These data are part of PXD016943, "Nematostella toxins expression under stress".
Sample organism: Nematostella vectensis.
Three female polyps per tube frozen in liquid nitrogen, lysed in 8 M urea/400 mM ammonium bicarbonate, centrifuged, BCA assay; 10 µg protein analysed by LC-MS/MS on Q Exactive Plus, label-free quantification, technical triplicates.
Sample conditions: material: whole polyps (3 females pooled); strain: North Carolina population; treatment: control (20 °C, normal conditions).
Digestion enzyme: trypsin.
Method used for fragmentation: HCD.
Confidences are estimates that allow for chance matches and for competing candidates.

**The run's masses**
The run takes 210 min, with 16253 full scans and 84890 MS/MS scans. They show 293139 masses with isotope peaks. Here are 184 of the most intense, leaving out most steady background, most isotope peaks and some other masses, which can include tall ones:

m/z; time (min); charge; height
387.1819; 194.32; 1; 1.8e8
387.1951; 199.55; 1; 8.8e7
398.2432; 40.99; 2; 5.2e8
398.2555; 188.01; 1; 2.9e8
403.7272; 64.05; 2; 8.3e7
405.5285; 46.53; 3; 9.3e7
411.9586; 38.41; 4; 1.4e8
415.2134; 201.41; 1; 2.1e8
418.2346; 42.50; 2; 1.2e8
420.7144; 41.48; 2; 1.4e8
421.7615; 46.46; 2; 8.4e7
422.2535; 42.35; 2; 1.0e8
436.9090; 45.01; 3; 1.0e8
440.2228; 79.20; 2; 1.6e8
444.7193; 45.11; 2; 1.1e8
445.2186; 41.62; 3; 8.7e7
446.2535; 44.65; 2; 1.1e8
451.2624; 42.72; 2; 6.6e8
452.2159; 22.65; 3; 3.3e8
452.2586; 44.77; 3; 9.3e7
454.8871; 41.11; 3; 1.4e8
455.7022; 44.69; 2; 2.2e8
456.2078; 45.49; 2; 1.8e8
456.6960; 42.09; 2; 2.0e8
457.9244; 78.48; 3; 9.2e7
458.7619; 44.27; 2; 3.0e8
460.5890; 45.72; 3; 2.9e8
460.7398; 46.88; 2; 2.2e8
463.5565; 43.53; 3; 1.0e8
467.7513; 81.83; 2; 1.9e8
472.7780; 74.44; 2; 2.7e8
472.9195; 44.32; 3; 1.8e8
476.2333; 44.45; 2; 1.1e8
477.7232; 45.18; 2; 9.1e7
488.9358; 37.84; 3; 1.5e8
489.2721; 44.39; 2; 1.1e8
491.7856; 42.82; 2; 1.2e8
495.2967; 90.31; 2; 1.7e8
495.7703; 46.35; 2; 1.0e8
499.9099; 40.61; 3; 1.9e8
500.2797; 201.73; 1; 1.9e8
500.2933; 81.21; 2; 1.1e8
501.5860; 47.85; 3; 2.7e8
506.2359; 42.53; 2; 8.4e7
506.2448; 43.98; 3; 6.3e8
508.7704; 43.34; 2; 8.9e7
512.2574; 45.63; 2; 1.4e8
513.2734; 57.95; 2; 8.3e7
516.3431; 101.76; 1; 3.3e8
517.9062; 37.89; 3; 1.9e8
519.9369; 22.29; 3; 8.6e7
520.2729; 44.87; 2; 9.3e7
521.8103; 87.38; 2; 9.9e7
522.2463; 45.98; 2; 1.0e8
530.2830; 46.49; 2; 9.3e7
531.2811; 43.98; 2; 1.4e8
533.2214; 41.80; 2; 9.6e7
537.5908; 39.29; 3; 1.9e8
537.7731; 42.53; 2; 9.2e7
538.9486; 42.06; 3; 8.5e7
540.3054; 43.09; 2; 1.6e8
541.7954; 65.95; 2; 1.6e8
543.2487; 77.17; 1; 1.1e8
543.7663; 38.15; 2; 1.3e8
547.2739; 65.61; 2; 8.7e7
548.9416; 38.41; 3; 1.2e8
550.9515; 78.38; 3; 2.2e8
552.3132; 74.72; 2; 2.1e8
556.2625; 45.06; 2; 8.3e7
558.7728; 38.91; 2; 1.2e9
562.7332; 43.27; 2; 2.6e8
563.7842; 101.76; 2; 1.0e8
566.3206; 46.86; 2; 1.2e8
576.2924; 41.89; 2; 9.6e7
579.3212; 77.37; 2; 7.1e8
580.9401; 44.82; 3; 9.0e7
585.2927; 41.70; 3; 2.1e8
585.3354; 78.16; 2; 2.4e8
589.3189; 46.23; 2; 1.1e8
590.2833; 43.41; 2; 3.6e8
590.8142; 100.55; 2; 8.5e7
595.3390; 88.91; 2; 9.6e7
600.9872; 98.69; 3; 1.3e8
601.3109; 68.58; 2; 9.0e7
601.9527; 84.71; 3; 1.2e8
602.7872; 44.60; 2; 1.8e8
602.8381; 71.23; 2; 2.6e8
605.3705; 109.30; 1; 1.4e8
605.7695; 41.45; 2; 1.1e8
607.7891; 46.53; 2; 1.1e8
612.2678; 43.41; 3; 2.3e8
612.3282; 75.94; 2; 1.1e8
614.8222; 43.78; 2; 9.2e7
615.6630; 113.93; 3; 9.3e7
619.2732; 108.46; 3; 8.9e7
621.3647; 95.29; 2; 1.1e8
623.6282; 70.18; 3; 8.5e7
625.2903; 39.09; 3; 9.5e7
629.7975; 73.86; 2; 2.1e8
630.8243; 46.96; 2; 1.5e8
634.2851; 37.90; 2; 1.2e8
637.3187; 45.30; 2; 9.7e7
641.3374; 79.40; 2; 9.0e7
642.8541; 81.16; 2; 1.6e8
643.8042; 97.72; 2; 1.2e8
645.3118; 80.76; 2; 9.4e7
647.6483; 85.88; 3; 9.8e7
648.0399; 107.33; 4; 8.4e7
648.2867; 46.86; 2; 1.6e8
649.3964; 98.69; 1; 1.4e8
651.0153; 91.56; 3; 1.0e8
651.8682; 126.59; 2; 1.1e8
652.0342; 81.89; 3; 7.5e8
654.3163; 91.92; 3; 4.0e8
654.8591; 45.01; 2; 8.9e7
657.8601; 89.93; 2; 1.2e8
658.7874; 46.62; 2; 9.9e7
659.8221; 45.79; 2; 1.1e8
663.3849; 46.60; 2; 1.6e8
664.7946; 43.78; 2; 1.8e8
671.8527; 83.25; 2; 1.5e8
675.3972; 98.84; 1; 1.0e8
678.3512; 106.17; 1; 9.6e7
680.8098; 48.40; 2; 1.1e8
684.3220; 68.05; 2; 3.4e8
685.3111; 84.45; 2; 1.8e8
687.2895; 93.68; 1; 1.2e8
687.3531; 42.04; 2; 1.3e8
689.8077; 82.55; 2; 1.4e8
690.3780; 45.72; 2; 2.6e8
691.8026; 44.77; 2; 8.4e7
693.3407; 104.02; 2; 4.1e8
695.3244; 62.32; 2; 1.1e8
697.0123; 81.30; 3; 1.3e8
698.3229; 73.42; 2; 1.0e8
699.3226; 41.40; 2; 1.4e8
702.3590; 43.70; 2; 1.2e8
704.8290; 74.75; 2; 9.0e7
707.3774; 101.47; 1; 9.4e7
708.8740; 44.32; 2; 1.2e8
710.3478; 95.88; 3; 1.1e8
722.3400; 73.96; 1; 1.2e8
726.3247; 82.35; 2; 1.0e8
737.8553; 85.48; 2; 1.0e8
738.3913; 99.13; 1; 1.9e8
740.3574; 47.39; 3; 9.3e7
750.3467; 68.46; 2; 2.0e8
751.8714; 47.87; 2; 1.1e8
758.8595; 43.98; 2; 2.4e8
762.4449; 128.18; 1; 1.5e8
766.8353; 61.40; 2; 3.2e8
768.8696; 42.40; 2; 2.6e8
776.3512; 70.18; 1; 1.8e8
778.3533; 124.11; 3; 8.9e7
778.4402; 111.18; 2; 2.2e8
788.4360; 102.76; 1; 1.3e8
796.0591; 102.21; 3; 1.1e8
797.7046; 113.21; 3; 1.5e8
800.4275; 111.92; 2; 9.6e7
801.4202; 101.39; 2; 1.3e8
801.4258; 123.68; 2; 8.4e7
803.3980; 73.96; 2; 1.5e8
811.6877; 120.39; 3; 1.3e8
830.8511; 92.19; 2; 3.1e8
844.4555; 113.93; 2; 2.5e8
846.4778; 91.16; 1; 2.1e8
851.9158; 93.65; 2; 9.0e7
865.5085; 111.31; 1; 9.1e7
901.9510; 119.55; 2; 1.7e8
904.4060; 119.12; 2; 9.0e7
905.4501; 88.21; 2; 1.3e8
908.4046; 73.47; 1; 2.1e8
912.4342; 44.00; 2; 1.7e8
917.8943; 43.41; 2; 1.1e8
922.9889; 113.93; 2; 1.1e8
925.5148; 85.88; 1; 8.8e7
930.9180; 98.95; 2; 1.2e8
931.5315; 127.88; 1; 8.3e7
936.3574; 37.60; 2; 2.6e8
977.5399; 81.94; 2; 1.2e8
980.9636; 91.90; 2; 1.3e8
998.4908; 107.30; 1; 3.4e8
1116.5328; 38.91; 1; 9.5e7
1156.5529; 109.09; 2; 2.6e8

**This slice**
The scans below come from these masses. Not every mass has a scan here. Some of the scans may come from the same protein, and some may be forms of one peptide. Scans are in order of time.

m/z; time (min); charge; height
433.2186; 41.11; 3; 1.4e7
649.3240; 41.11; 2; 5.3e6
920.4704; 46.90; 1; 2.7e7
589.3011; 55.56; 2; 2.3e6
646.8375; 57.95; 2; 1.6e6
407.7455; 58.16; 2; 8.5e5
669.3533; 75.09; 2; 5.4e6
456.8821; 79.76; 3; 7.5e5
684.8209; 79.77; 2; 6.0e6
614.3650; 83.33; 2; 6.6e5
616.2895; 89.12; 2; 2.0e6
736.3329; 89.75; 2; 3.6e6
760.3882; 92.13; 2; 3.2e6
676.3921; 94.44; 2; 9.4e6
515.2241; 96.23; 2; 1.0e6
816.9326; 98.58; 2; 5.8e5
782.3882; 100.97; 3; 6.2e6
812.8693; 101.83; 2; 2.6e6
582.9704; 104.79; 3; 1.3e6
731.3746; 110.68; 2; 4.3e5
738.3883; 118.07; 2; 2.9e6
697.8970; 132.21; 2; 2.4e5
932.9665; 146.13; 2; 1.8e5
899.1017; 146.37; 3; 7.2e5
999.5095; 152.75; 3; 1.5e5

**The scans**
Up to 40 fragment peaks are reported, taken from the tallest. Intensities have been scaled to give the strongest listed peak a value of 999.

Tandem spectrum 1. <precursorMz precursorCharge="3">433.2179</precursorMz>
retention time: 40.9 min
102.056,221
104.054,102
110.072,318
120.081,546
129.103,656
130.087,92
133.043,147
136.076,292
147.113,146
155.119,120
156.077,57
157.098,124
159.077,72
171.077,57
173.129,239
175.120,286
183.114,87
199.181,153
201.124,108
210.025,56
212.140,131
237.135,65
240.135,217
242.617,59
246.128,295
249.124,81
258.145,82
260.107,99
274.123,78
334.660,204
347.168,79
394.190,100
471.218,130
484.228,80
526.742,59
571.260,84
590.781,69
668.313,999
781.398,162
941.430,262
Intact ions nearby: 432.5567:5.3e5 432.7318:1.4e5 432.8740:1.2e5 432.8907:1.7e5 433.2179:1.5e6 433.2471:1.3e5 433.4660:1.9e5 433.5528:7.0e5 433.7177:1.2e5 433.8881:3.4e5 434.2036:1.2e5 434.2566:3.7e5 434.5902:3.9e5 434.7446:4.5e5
Assignments: 175.120 y1 +R | 347.168 y3 +GD | 484.228 y4 +H | 242.617 y4^2 | 571.260 y5 +S | 668.313 y6 +P | 334.660 y6^2 | 781.398 y7 +L | 941.430 y8 +C[+57.0215] | 471.218 y8^2 | 157.098 b2 +VG | 258.145 b3 +T | 590.781 y11-H2O^2 | 240.135 b3-H2O | 129.103 a2 | 159.077 GT internal | 173.129 TV-CO internal | 183.114 TV-H2O internal | 201.124 TV internal | 246.128 C[+57.0215]L-CO internal | 260.107 VC[+57.0215] internal | 274.123 C[+57.0215]L internal | 110.072 imm(H) | 133.043 imm(C(cam))
What it could be:
* VGTVC[+57.0215]LPSHGDR - 99%
Protein: Peptidase S1 domain-containing protein (NEMVEDRAFT_v1g83864, A7RJF4)

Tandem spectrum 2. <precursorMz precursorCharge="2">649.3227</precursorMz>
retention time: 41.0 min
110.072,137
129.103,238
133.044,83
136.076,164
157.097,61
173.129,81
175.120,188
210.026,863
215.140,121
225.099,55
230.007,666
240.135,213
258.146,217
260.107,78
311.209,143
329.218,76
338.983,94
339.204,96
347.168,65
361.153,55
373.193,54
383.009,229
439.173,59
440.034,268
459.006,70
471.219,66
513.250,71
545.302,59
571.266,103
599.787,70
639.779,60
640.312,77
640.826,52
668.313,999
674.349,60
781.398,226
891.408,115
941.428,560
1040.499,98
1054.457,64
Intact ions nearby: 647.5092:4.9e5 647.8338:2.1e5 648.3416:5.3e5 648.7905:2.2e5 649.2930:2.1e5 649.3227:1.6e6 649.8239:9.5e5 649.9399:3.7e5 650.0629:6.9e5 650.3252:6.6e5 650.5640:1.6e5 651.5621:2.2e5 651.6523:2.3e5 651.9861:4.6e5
The same neutral mass as scan 1, at another charge and at about the same time. The peaks in common include that scan's b3, y1, y3, y5, y6, y7, y8 and y8^2.
Assignments: 175.120 y1 +R | 347.168 y3 +GD | 571.266 y5 +SH | 668.313 y6 +P | 781.398 y7 +L | 941.428 y8 +C[+57.0215] | 471.219 y8^2 | 1040.499 y9 +V | 599.787 y11^2 +GT | 157.097 b2 +VG | 258.146 b3 +T | 240.135 b3-H2O | 339.204 b4-H2O | 129.103 a2 | 640.312 precursor-H2O^2 | 225.099 SH internal | 260.107 VC[+57.0215] internal | 361.153 TVC[+57.0215] internal | 373.193 VC[+57.0215]L internal | 110.072 imm(H) | 133.044 imm(C(cam))
What it could be:
* VGTVC[+57.0215]LPSHGDR - 99%
Protein: Peptidase S1 domain-containing protein (NEMVEDRAFT_v1g83864, A7RJF4)

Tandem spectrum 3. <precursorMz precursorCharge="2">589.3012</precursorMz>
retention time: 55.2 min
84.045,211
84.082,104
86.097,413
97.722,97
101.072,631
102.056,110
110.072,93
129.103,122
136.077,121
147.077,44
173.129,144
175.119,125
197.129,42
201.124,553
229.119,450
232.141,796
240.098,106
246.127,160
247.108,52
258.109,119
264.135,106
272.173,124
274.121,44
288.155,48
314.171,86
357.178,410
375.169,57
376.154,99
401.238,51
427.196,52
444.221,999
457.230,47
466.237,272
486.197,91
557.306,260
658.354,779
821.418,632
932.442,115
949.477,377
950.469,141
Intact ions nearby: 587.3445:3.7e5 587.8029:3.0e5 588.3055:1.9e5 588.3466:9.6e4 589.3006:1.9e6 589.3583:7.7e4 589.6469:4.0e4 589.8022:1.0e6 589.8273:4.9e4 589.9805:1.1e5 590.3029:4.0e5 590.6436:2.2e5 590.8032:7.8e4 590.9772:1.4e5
Assignments: 175.119 y1 +R | 232.141 y2 +G | 444.221 y4 +PD | 557.306 y5 +L | 658.354 y6 +T | 821.418 y7 +Y | 949.477 y8 +Q | 229.119 b2 +VE | 357.178 b3 +Q | 427.196 y4-NH3 | 932.442 y8-NH3 | 466.237 y8-H2O^2 | 201.124 a2 | 240.098 EQ-H2O internal | 258.109 EQ internal | 84.045 imm(E-H2O) | 86.097 imm(L/I) | 101.072 imm(Q) | 102.056 imm(E) | 136.077 imm(Y)
What it could be:
* VEQYTLPDGR - 99%
Protein: Uncharacterized protein (NEMVEDRAFT_v1g186733, A7S7W1)

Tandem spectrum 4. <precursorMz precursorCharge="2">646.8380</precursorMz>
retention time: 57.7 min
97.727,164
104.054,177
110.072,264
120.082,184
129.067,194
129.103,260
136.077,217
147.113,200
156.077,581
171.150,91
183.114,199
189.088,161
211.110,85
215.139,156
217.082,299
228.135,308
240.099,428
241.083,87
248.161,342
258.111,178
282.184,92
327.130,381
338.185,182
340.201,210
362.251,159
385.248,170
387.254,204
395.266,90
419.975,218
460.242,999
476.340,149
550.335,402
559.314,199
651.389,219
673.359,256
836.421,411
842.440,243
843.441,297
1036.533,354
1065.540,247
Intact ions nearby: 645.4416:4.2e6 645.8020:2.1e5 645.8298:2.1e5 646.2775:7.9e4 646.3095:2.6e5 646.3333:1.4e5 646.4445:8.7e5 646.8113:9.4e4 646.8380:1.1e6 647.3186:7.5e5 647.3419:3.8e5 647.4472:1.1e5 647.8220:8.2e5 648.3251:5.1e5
Assignments: 156.077 y1 +H | 340.201 y3 +AI | 550.335 y5 +PI | 651.389 y6 +T | 1065.540 y11 | 228.135 b2 +LN | 211.110 b2-NH3 | 282.184 PIA internal | 395.266 PIAI internal | 110.072 imm(H)
What it could be:
* LNGGDGQTPIAIH - 90%
Protein: Peptidase S1 domain-containing protein (NEMVEDRAFT_v1g83864, A7RJF4)

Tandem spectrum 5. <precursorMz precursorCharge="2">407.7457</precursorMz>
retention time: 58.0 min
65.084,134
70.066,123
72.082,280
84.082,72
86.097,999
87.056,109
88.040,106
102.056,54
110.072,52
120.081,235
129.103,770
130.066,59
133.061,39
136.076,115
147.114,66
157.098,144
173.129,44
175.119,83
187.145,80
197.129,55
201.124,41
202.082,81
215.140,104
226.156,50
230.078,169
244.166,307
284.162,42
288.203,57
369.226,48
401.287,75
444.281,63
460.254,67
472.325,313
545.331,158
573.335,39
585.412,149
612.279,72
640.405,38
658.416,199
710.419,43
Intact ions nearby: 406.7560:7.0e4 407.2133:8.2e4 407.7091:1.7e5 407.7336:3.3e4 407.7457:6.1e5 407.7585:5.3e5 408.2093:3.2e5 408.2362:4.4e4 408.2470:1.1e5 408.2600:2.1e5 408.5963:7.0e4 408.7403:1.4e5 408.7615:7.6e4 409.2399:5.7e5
Assignments: 175.119 y1 +R | 288.203 y2 +I | 401.287 y3 +L | 472.325 y4 +A | 585.412 y5 +I | 230.078 b2 +ND | 87.056 a1 | 202.082 a2 | 86.097 imm(L/I) | 88.040 imm(D)
What it could be:
* NDIALIR - 50%
* NDLALIR - 25%
* NDIALLR - 25%
Leucine and isoleucine cannot be told apart here.
Protein: Peptidase S1 domain-containing protein (NEMVEDRAFT_v1g83864, A7RJF4)

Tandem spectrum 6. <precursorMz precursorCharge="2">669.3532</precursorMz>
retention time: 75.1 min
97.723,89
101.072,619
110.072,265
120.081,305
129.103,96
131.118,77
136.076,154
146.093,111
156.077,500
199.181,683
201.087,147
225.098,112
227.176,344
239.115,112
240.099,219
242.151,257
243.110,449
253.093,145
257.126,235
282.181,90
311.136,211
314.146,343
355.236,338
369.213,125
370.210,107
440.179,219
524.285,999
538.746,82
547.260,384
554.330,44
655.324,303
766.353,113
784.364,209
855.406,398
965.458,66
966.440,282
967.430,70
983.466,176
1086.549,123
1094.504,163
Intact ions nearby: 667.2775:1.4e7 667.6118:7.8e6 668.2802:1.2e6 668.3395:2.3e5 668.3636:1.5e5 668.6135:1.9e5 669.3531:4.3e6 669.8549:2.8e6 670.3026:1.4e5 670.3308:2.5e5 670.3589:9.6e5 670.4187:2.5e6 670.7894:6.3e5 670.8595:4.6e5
Assignments: 156.077 y1 +H | 243.110 y2 +S | 314.146 y3 +A | 524.285 y5 +PI | 655.324 y6 +M | 784.364 y7 +E | 855.406 y8 +A | 983.466 y9 +Q | 227.176 b2 +IL | 355.236 b3 +Q | 554.330 b5 +QA | 225.098 y2-H2O | 766.353 y7-H2O | 965.458 y9-H2O | 966.440 y9-NH3 | 1094.504 y10-NH3 | 547.260 y10-H2O^2 | 199.181 a2 | 201.087 AE internal | 242.151 LQ internal | 257.126 QQ internal | 282.181 PIA internal | 369.213 PIAS internal | 370.210 LQQ internal | 101.072 imm(Q) | 110.072 imm(H)
What it could be:
* ILQQAEMPIASH - 99%
Protein: Peptidase S1 domain-containing protein (NEMVEDRAFT_v1g83864, A7RJF4)

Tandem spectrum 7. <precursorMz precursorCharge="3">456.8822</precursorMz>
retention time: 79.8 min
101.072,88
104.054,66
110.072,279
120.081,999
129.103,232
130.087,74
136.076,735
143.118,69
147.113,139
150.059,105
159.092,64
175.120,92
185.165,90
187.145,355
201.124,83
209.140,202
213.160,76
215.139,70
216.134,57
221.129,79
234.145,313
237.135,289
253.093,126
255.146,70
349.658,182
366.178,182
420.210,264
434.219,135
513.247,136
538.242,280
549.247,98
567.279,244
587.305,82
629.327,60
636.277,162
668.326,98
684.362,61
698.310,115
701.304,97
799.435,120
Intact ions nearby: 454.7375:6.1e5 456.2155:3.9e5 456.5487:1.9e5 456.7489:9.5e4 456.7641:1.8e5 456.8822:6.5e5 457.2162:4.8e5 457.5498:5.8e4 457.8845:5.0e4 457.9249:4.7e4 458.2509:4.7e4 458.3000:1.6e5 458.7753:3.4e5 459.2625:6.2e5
Assignments: 147.113 y1 +K | 234.145 y2 +S | 420.210 y4 +GE | 567.279 y5 +F | 668.326 y6 +T | 237.135 b2 +HV | 538.242 b4 +WD | 701.304 b5 +Y | 129.103 y1-H2O | 130.087 y1-NH3 | 216.134 y2-H2O | 209.140 a2 | 110.072 imm(H) | 120.081 imm(F) | 136.076 imm(Y) | 159.092 imm(W)
What it could be:
* HVWDYTFGESK - 99%
Protein: Uncharacterized protein (NEMVEDRAFT_v1g186733, A7S7W1)

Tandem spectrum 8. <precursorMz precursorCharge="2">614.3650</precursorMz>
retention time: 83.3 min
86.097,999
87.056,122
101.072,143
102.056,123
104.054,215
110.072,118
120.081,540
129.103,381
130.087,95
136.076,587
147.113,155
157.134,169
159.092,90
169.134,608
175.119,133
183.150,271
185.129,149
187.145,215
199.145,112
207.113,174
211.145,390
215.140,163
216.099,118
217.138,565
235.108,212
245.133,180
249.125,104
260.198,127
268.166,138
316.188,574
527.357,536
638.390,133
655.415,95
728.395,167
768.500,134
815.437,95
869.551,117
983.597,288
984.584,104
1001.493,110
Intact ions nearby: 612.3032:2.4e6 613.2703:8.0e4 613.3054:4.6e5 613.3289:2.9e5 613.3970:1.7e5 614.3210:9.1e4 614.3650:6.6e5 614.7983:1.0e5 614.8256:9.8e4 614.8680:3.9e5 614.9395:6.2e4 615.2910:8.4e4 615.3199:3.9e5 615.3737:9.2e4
Assignments: 147.113 y1 +K | 260.198 y2 +I | 527.357 y5 +PLG | 869.551 y8 +IQT | 983.597 y9 +N | 245.133 b2 +MI | 129.103 y1-H2O | 130.087 y1-NH3 | 217.138 a2 | 268.166 PLG internal | 86.097 imm(L/I) | 87.056 imm(N) | 101.072 imm(Q) | 104.054 imm(M)
What it could be:
* MINIQTPLGIK - 65%
* MINITQPLGIK - 15%
The order of two neighbouring residues is in doubt.
Protein: Phosphoribosyltransferase domain-containing protein (NEMVEDRAFT_v1g156842, A8DVX1), if the peptide is right

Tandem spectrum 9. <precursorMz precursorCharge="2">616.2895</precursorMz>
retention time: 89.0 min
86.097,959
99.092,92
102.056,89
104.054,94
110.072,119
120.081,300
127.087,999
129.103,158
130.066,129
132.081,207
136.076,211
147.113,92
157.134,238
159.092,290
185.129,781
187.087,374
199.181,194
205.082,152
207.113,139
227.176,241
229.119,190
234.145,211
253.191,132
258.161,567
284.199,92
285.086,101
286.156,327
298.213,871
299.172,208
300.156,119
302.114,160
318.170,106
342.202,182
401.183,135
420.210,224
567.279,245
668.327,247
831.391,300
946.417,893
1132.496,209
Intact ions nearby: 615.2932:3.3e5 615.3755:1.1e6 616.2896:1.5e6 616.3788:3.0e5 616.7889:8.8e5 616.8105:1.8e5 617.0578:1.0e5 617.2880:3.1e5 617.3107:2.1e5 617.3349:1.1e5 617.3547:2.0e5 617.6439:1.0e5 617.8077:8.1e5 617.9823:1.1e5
Relative to scan 7, the neutral mass is about 137.06 Da lighter. Recurring here: scan 7's y1, y2, y4, y5 and y6. Shifted by that mass: that scan's b4 to 401.183 (b3 here).
Assignments: 147.113 y1 +K | 234.145 y2 +S | 420.210 y4 +GE | 567.279 y5 +F | 668.327 y6 +T | 831.391 y7 +Y | 946.417 y8 +D | 1132.496 y9 +W | 286.156 b2 +VW | 401.183 b3 +D | 129.103 y1-H2O | 258.161 a2 | 102.056 imm(E) | 120.081 imm(F) | 136.076 imm(Y) | 159.092 imm(W)
What it could be:
* VWDYTFGESK - 99%
Protein: Uncharacterized protein (NEMVEDRAFT_v1g186733, A7S7W1)

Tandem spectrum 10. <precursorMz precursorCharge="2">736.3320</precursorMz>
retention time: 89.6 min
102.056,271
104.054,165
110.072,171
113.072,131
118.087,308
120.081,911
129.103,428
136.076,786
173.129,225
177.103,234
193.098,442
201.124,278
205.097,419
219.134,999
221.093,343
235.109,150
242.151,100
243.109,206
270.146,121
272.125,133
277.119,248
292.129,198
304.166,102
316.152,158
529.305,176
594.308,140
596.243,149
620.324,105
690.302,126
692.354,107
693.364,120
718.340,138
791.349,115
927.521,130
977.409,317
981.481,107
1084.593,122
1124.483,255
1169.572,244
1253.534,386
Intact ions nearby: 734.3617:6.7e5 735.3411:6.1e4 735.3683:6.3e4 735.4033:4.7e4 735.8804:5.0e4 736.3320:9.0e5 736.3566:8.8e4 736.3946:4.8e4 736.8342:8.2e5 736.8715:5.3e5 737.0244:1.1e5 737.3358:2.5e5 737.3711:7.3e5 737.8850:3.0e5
Assignments: 118.087 y1 +V | 219.134 y2 +T | 221.093 b2 +GY | 292.129 b3 +A | 690.302 b6 +FNH | 791.349 b7 +T | 977.409 b9 +AD | 1124.483 b10 +F | 1253.534 b11 +E | 201.124 y2-H2O | 193.098 a2 | 235.109 YA internal | 277.119 FE internal | 102.056 imm(E) | 110.072 imm(H) | 120.081 imm(F) | 136.076 imm(Y)
What it could be:
* GYAFNHTADFETV - 99%
Protein: Uncharacterized protein (NEMVEDRAFT_v1g186733, A7S7W1)

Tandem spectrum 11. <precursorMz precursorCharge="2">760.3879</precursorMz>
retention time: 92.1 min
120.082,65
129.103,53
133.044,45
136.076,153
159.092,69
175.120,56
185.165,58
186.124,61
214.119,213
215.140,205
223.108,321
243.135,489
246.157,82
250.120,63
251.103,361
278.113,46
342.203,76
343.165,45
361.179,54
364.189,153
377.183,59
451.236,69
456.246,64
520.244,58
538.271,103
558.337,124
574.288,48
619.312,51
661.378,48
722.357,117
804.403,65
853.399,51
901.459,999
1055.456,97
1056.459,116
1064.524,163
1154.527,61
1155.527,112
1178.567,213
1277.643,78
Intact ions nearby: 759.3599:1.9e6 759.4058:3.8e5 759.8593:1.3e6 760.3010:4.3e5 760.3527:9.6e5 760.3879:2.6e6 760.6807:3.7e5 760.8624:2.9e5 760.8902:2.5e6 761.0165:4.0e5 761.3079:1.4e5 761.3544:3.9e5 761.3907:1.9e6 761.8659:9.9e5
Assignments: 175.120 y1 +R | 558.337 y5 | 804.403 y7 +MD | 901.459 y8 +P | 451.236 y8^2 | 1064.524 y9 +Y | 1178.567 y10 +N | 1277.643 y11 +V | 243.135 b2 +LE | 342.203 b3 +V | 456.246 b4 +N | 619.312 b5 +Y | 215.140 a2 | 186.124 VN-CO internal | 214.119 VN internal | 250.120 NY-CO internal | 278.113 NY internal | 343.165 EVN internal | 377.183 VNY internal | 136.076 imm(Y)
What it could be:
* LEVNYPMDNGIVR - 99%
Protein: Uncharacterized protein (NEMVEDRAFT_v1g186733, A7S7W1)

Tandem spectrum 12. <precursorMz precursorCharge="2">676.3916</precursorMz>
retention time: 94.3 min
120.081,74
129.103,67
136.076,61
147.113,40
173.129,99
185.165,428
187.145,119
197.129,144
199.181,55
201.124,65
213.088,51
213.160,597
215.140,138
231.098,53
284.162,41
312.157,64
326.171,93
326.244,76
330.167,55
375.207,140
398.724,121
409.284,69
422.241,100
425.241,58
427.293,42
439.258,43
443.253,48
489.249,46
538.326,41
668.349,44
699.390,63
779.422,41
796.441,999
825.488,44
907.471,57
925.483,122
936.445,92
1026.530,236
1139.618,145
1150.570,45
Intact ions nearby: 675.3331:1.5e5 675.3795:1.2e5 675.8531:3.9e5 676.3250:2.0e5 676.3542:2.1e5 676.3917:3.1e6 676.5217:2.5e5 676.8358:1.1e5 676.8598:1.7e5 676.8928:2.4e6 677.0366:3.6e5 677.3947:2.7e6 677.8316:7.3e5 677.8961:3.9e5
Assignments: 147.113 y1 +K | 375.207 y3 +PM | 489.249 y4 +N | 699.390 y6 +PL | 796.441 y7 +P | 398.724 y7^2 | 925.483 y8 +E | 1026.530 y9 +T | 1139.618 y10 +L | 213.160 b2 +VL | 326.244 b3 +L | 427.293 b4 +T | 129.103 y1-H2O | 907.471 y8-H2O | 409.284 b4-H2O | 538.326 b5-H2O | 185.165 a2 | 187.145 LT-CO internal | 197.129 LT-H2O internal | 213.088 TE-H2O internal | 215.140 LT internal | 231.098 TE internal | 422.241 PPLN internal
What it could be:
* VLLTEPPLNPMK - 99%
Protein: Uncharacterized protein (NEMVEDRAFT_v1g186733, A7S7W1)

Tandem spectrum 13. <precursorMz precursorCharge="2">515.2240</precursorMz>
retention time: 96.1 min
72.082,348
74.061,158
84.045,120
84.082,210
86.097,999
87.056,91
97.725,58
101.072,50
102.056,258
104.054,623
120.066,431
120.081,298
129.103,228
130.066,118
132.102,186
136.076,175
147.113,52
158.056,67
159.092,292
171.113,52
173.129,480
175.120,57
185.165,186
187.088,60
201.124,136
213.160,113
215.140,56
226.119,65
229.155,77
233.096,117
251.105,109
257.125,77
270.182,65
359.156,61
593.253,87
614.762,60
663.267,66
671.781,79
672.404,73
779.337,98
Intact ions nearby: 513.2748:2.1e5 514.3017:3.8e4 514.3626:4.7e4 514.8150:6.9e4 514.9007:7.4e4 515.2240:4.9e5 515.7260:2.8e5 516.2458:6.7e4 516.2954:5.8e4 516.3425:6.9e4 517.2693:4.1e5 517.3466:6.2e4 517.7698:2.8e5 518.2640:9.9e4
Assignments: 120.066 y1 +T | 251.105 y2 +M | 359.156 b3 +DKD | 593.253 b5 +SF | 779.337 b6 +W | 102.056 y1-H2O | 233.096 y2-H2O | 226.119 b2-H2O | 74.061 imm(T) | 84.082 imm(K-NH3) | 104.054 imm(M) | 120.081 imm(F) | 159.092 imm(W)
What it could be:
* DKDSFWMT - 95%
Protein: Uncharacterized protein (NEMVEDRAFT_v1g186733, A7S7W1)

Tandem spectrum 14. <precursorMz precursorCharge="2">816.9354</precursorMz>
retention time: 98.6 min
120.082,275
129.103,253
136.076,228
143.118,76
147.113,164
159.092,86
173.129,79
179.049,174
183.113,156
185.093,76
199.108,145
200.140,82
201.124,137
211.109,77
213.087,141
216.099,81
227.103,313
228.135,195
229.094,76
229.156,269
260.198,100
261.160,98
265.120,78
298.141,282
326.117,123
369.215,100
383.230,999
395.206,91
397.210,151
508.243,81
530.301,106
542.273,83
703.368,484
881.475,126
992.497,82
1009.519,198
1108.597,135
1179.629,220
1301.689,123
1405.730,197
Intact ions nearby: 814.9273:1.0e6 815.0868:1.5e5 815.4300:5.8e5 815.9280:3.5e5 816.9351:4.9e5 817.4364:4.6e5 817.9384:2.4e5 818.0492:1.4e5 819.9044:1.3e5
Assignments: 147.113 y1 +K | 260.198 y2 +L | 1009.519 y8 | 1108.597 y9 +V | 1179.629 y10 +A | 1405.730 y12 +PE | 703.368 y12^2 | 228.135 b2 +LN | 129.103 y1-H2O | 992.497 y8-NH3 | 211.109 b2-NH3 | 508.243 b5-NH3 | 200.140 a2 | 298.141 PEA internal | 397.210 PEAV internal | 136.076 imm(Y)
What it could be:
* LNPEAVQSEYELLK - 99%
Protein: Armadillo repeat-containing protein 4 (NEMVEDRAFT_v1g96973, A7RXR2)

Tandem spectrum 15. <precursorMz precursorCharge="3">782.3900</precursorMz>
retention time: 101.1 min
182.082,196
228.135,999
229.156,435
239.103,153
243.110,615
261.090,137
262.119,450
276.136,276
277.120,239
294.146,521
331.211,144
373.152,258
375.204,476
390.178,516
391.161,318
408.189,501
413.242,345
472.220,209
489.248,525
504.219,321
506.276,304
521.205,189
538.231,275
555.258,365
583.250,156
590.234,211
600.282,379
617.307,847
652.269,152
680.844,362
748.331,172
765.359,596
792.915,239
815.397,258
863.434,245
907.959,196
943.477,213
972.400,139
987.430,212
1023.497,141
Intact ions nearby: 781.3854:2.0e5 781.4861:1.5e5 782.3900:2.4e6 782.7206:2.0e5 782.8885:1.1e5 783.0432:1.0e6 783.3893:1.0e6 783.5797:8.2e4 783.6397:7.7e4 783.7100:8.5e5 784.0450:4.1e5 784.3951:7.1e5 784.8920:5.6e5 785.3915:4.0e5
Assignments: 331.211 y3 +GVR | 792.915 y14^2 | 907.959 y16^2 +TE | 943.477 y17^2 +A | 1023.497 y18^2 +C[+57.0215] | 228.135 b3 +AVG
What it could be:
* AVGAC[+57.0215]ATEPDNMAIIDRLDGVR via the M+1 peak - 90%
Protein: Armadillo repeat-containing protein 4 (NEMVEDRAFT_v1g96973, A7RXR2)

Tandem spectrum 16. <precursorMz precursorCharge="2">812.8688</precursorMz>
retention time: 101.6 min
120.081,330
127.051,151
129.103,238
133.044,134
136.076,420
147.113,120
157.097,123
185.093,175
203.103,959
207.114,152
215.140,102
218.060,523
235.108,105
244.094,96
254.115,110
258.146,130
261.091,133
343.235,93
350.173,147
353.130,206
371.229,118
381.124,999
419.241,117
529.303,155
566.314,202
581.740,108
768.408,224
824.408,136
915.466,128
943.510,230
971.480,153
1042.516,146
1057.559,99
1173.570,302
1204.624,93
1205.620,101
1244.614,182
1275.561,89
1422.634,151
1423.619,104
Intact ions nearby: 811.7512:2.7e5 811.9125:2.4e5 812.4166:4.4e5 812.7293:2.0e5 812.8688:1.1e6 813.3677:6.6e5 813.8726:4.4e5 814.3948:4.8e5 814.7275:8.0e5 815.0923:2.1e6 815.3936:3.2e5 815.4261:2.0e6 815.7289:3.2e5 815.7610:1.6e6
Assignments: 203.103 y2 +PS | 350.173 y3 +F | 768.408 y7 | 915.466 y8 +F | 1173.570 y11 +GSN | 1244.614 y12 +A | 218.060 b2 +C[+57.0215]G | 381.124 b3 +Y | 581.740 b11^2 | 1275.561 b12 +I | 1422.634 b13 +F | 185.093 y2-H2O | 133.044 a1 | 353.130 a3 | 207.114 YA-CO internal | 235.108 YA internal | 419.241 PAHI internal | 566.314 PAHIF internal | 120.081 imm(F) | 136.076 imm(Y)
What it could be:
* C[+57.0215]GYAGSNFPAHIFPS - 99%
Protein: Uncharacterized protein (NEMVEDRAFT_v1g186733, A7S7W1)

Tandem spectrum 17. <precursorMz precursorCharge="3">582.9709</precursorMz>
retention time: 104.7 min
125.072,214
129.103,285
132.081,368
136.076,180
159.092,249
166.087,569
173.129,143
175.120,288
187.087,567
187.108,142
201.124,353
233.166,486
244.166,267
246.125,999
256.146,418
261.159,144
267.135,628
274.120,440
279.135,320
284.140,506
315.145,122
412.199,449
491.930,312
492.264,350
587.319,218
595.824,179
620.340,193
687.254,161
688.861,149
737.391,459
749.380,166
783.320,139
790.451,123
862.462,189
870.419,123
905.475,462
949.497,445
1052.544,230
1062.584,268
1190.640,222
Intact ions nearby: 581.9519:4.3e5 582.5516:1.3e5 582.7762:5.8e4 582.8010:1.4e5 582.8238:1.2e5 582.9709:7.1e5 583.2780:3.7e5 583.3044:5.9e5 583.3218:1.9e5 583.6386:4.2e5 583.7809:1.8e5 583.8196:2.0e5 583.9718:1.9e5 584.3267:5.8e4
Assignments: 175.120 y1 +R | 620.340 y5 | 749.380 y6 +E | 862.462 y7 +L | 949.497 y8 +S | 1062.584 y9 +I | 1190.640 y10 +Q | 595.824 y10^2 | 688.861 y11^2 +W | 737.391 y12^2 +P | 491.930 y12^3 | 274.120 b2 +SW | 246.125 a2 | 412.199 PWQ internal | 159.092 imm(W) | 492.264 y12^3 M+1
What it could be:
* SWPWQISLETTKDR - 99%
Protein: Peptidase S1 domain-containing protein (NEMVEDRAFT_v1g83864, A7RJF4)

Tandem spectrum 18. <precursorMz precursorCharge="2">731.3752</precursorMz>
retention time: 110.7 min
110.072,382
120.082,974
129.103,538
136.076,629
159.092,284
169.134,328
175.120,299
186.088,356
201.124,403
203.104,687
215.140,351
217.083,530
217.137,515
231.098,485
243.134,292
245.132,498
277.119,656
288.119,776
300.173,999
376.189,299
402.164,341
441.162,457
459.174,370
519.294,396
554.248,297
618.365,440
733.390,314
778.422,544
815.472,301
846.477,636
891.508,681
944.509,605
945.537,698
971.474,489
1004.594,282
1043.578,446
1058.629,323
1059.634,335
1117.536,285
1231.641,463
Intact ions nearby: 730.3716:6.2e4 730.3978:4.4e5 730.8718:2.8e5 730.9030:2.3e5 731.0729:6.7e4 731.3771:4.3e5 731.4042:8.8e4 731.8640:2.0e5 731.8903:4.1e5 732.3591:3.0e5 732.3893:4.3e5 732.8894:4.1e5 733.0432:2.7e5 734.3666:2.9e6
Assignments: 815.472 y7 | 944.509 y8 +E | 1043.578 y9 +V | 1231.641 y11 +GM | 231.098 b2 +TE | 288.119 b3 +G | 129.103 y1-H2O | 203.104 a2
What it could be:
* TEGMVEDLVNNLK - 90%
Protein: Armadillo repeat-containing protein 4 (NEMVEDRAFT_v1g96973, A7RXR2)

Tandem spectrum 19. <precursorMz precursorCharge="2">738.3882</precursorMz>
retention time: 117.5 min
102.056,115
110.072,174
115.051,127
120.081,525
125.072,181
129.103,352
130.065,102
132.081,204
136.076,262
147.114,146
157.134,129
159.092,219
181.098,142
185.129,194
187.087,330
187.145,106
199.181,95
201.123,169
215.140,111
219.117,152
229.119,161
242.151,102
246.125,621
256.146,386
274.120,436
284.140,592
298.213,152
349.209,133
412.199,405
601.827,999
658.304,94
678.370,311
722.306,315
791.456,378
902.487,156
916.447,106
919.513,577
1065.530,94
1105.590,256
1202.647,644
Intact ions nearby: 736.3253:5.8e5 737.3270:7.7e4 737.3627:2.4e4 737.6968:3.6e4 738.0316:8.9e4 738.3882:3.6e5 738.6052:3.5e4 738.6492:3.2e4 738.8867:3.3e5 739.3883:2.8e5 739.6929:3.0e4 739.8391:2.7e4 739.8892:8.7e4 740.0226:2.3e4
Against scan 17, this peptide measures about 271.13 Da lighter. Recurring here: that scan's b2. Moved by the same mass, divided by the ion's charge: scan 17's y5 to 349.209 (y3 here), y8 to 678.370 (y6 here), y9 to 791.456 (y7 here), y10 to 919.513 (y8 here), y12^2 to 601.827 (y10^2 here).
Assignments: 147.114 y1 +K | 349.209 y3 +TT | 678.370 y6 +SLE | 791.456 y7 +I | 919.513 y8 +Q | 1105.590 y9 +W | 1202.647 y10 +P | 601.827 y10^2 | 274.120 b2 +SW | 129.103 y1-H2O | 902.487 y8-NH3 | 246.125 a2 | 201.123 IS internal | 242.151 QI internal | 256.146 WP-CO internal | 284.140 WP internal | 412.199 PWQ internal | 102.056 imm(E) | 159.092 imm(W)
What it could be:
* SWPWQISLETTK - 99%
Protein: Peptidase S1 domain-containing protein (NEMVEDRAFT_v1g83864, A7RJF4)

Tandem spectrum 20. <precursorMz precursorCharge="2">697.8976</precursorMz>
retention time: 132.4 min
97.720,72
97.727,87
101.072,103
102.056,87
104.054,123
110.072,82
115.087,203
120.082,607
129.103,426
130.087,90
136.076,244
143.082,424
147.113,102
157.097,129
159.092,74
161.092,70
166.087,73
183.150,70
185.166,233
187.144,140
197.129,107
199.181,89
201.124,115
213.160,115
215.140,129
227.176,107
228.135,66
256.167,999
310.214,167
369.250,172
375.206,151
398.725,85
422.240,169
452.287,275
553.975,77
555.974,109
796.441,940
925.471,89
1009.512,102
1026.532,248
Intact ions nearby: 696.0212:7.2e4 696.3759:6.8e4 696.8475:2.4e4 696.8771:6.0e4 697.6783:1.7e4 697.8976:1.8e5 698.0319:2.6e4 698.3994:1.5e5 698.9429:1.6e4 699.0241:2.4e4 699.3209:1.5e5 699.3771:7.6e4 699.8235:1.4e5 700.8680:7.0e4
Relative to scan 12, the neutral mass is about 43.01 Da heavier. Recurring here: scan 12's y1, y3, y7, y7^2 and y9. Moved by the same mass: that scan's b2 to 256.167, b3 to 369.250.
Assignments: 147.113 y1 +K | 375.206 y3 +PM | 796.441 y7 | 398.725 y7^2 | 1026.532 y9 +TE | 143.082 b1 +[+43.0058]-V | 256.167 b2 +L | 369.250 b3 +L | 129.103 y1-H2O | 130.087 y1-NH3 | 1009.512 y9-NH3 | 452.287 b4-H2O | 115.087 a1 | 187.144 LT-CO internal | 197.129 LT-H2O internal | 199.181 LL-CO internal | 215.140 LT internal | 227.176 LL internal | 228.135 LN internal | 422.240 PPLN internal | 102.056 imm(E) | 104.054 imm(M)
What it could be:
* [+43.0058]-VLLTEPPLNPMK - 90%
Protein: Uncharacterized protein (NEMVEDRAFT_v1g186733, A7S7W1)

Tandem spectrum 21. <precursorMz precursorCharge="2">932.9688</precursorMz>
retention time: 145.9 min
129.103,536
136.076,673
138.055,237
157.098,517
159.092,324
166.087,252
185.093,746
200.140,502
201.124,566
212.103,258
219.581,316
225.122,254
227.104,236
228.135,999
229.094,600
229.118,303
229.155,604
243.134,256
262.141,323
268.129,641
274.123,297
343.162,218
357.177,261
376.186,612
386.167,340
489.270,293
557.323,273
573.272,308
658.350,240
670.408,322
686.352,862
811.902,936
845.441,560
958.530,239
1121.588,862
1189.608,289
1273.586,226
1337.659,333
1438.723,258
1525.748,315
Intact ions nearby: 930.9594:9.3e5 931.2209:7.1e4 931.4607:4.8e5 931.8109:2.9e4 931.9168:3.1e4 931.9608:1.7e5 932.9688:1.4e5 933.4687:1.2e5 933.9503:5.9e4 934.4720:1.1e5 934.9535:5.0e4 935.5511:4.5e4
Assignments: 262.141 y2 +DK | 376.186 y3 +N | 489.270 y4 +L | 845.441 y7 +NEL | 958.530 y8 +L | 1121.588 y9 +Y | 1337.659 y11 +SE | 1438.723 y12 +T | 1525.748 y13 +S | 811.902 y14^2 +P | 243.134 b2 +[+42.0106]-SI | 129.103 y1-H2O | 225.122 b2-H2O | 343.162 LND internal | 357.177 LNE internal | 136.076 imm(Y)
What it could be:
* [+42.0106]-SIPSTSEYLNELLNDK - 99%
Protein: K Homology domain-containing protein (NEMVEDRAFT_v1g222761, A7T5W9)

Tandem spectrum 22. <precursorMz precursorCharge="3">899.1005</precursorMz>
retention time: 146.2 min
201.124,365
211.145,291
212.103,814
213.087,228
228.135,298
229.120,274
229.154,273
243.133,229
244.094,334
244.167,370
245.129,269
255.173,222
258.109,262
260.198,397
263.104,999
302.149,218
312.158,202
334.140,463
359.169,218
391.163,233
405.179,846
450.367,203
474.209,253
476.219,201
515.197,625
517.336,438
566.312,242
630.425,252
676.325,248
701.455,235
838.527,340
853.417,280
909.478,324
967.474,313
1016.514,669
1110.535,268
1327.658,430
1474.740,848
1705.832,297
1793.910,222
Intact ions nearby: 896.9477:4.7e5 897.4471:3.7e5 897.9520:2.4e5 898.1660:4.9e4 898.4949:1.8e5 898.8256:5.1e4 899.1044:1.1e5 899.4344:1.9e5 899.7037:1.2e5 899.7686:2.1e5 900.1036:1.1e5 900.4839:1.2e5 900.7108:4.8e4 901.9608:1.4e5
Assignments: 260.198 y2 +LK | 517.336 y5 +TGV | 630.425 y6 +I | 701.455 y7 +A | 838.527 y8 +H | 1327.658 y12 | 1474.740 y13 +F | 1016.514 y18^2 | 1110.535 y20^2 +GM | 405.179 b4 | 476.219 b5 +A | 244.094 DAG internal | 334.140 AFD internal | 391.163 FDAG internal
What it could be:
* AAFDAGMVDLTEFDC[+57.0215]DVHAITGVLK - 90%
Protein: Rho GTPase-activating protein 44 (NEMVEDRAFT_v1g159777, A7RKJ0)

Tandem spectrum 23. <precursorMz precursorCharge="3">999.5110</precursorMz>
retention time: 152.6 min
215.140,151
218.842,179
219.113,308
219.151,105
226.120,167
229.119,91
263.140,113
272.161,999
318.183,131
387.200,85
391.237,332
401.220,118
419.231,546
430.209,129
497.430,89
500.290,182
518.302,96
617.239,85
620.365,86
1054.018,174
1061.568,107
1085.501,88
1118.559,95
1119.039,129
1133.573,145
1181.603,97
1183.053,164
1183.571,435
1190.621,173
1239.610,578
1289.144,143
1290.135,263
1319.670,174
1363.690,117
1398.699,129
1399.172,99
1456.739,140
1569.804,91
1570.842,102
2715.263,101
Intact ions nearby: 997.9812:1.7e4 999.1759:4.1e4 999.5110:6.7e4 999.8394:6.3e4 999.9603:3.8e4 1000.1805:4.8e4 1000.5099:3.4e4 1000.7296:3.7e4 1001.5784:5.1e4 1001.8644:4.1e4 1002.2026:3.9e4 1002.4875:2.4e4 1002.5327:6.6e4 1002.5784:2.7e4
Assignments: 620.365 y5 | 1061.568 y9 | 1190.621 y10 +E | 1319.670 y11 +E | 1456.739 y12 +H | 1569.804 y13 +L | 1054.018 y17^2 | 1118.559 y18^2 +E | 1183.053 y19^2 +E | 1239.610 y20^2 +L | 1289.144 y21^2 +V | 272.161 b3 +SIA | 419.231 b4 +F | 518.302 b5 +V | 401.220 b4-H2O | 500.290 b5-H2O | 391.237 a4 | 215.140 LT internal | 219.113 AF internal | 318.183 AFV internal
What it could be:
* SIAFVLEEC[+57.0215]LTYLHEEALQEQGLFR via the M+1 peak - 90%
Protein: Rho GTPase-activating protein 44 (NEMVEDRAFT_v1g159777, A7RKJ0)

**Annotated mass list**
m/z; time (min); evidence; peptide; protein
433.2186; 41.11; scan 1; VGTVC[+57.0215]LPSHGDR; Peptidase S1 domain-containing protein (A7RJF4)
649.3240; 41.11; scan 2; VGTVC[+57.0215]LPSHGDR; Peptidase S1 domain-containing protein (A7RJF4)
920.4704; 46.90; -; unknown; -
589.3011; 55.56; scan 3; VEQYTLPDGR; Uncharacterized protein (A7S7W1)
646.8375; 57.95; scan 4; LNGGDGQTPIAIH; Peptidase S1 domain-containing protein (A7RJF4)
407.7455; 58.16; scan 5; NDIALIR (I or L uncertain); Peptidase S1 domain-containing protein (A7RJF4)
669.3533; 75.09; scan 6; ILQQAEMPIASH; Peptidase S1 domain-containing protein (A7RJF4)
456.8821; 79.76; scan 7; HVWDYTFGESK; Uncharacterized protein (A7S7W1)
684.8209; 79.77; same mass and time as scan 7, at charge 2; HVWDYTFGESK; Uncharacterized protein (A7S7W1)
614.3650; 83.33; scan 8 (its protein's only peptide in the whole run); MINIQTPLGIK (uncertain); Phosphoribosyltransferase domain-containing protein (A8DVX1), if the peptide is right (rests on one peptide)
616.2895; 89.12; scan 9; VWDYTFGESK; Uncharacterized protein (A7S7W1)
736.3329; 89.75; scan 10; GYAFNHTADFETV; Uncharacterized protein (A7S7W1)
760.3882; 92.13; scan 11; LEVNYPMDNGIVR; Uncharacterized protein (A7S7W1)
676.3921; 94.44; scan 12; VLLTEPPLNPMK; Uncharacterized protein (A7S7W1)
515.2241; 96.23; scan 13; DKDSFWMT; Uncharacterized protein (A7S7W1)
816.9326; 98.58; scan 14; LNPEAVQSEYELLK; Armadillo repeat-containing protein 4 (A7RXR2)
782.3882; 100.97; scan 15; AVGAC[+57.0215]ATEPDNMAIIDRLDGVR via the M+1 peak; Armadillo repeat-containing protein 4 (A7RXR2)
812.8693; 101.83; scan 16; C[+57.0215]GYAGSNFPAHIFPS; Uncharacterized protein (A7S7W1)
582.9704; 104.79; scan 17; SWPWQISLETTKDR; Peptidase S1 domain-containing protein (A7RJF4)
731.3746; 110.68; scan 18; TEGMVEDLVNNLK; Armadillo repeat-containing protein 4 (A7RXR2)
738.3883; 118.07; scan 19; SWPWQISLETTK; Peptidase S1 domain-containing protein (A7RJF4)
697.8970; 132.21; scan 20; [+43.0058]-VLLTEPPLNPMK; Uncharacterized protein (A7S7W1)
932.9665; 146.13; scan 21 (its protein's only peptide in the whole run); [+42.0106]-SIPSTSEYLNELLNDK; K Homology domain-containing protein (A7T5W9) (rests on one peptide)
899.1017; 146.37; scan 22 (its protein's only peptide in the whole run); AAFDAGMVDLTEFDC[+57.0215]DVHAITGVLK; Rho GTPase-activating protein 44 (A7RKJ0) (rests on one peptide)
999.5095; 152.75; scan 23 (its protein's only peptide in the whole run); SIAFVLEEC[+57.0215]LTYLHEEALQEQGLFR via the M+1 peak; Rho GTPase-activating protein 44 (A7RKJ0) (rests on one peptide)

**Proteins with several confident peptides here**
- Scans 1, 2, 4, 5, 6, 17 and 19: 6 peptides of Peptidase S1 domain-containing protein (NEMVEDRAFT_v1g83864, A7RJF4). These scans cover residues 11-24, 67-79, 94-100, 111-122 and 146-157 of its 251 residues.
- Scans 3, 7, 9, 10, 11, 12, 13, 16 and 20: 8 peptides of Uncharacterized protein (NEMVEDRAFT_v1g186733, A7S7W1). These scans cover residues 20-34, 68-80, 87-97, 107-118, 201-213, 241-250 and 367-374 of its 394 residues.
- Scans 14, 15 and 18: 3 peptides of Armadillo repeat-containing protein 4 (NEMVEDRAFT_v1g96973, A7RXR2). These scans cover residues 5-18, 453-465 and 602-623 of its 826 residues.
- Scans 22 and 23: 2 peptides of Rho GTPase-activating protein 44 (NEMVEDRAFT_v1g159777, A7RKJ0). These scans cover residues 267-291 and 304-328 of its 445 residues.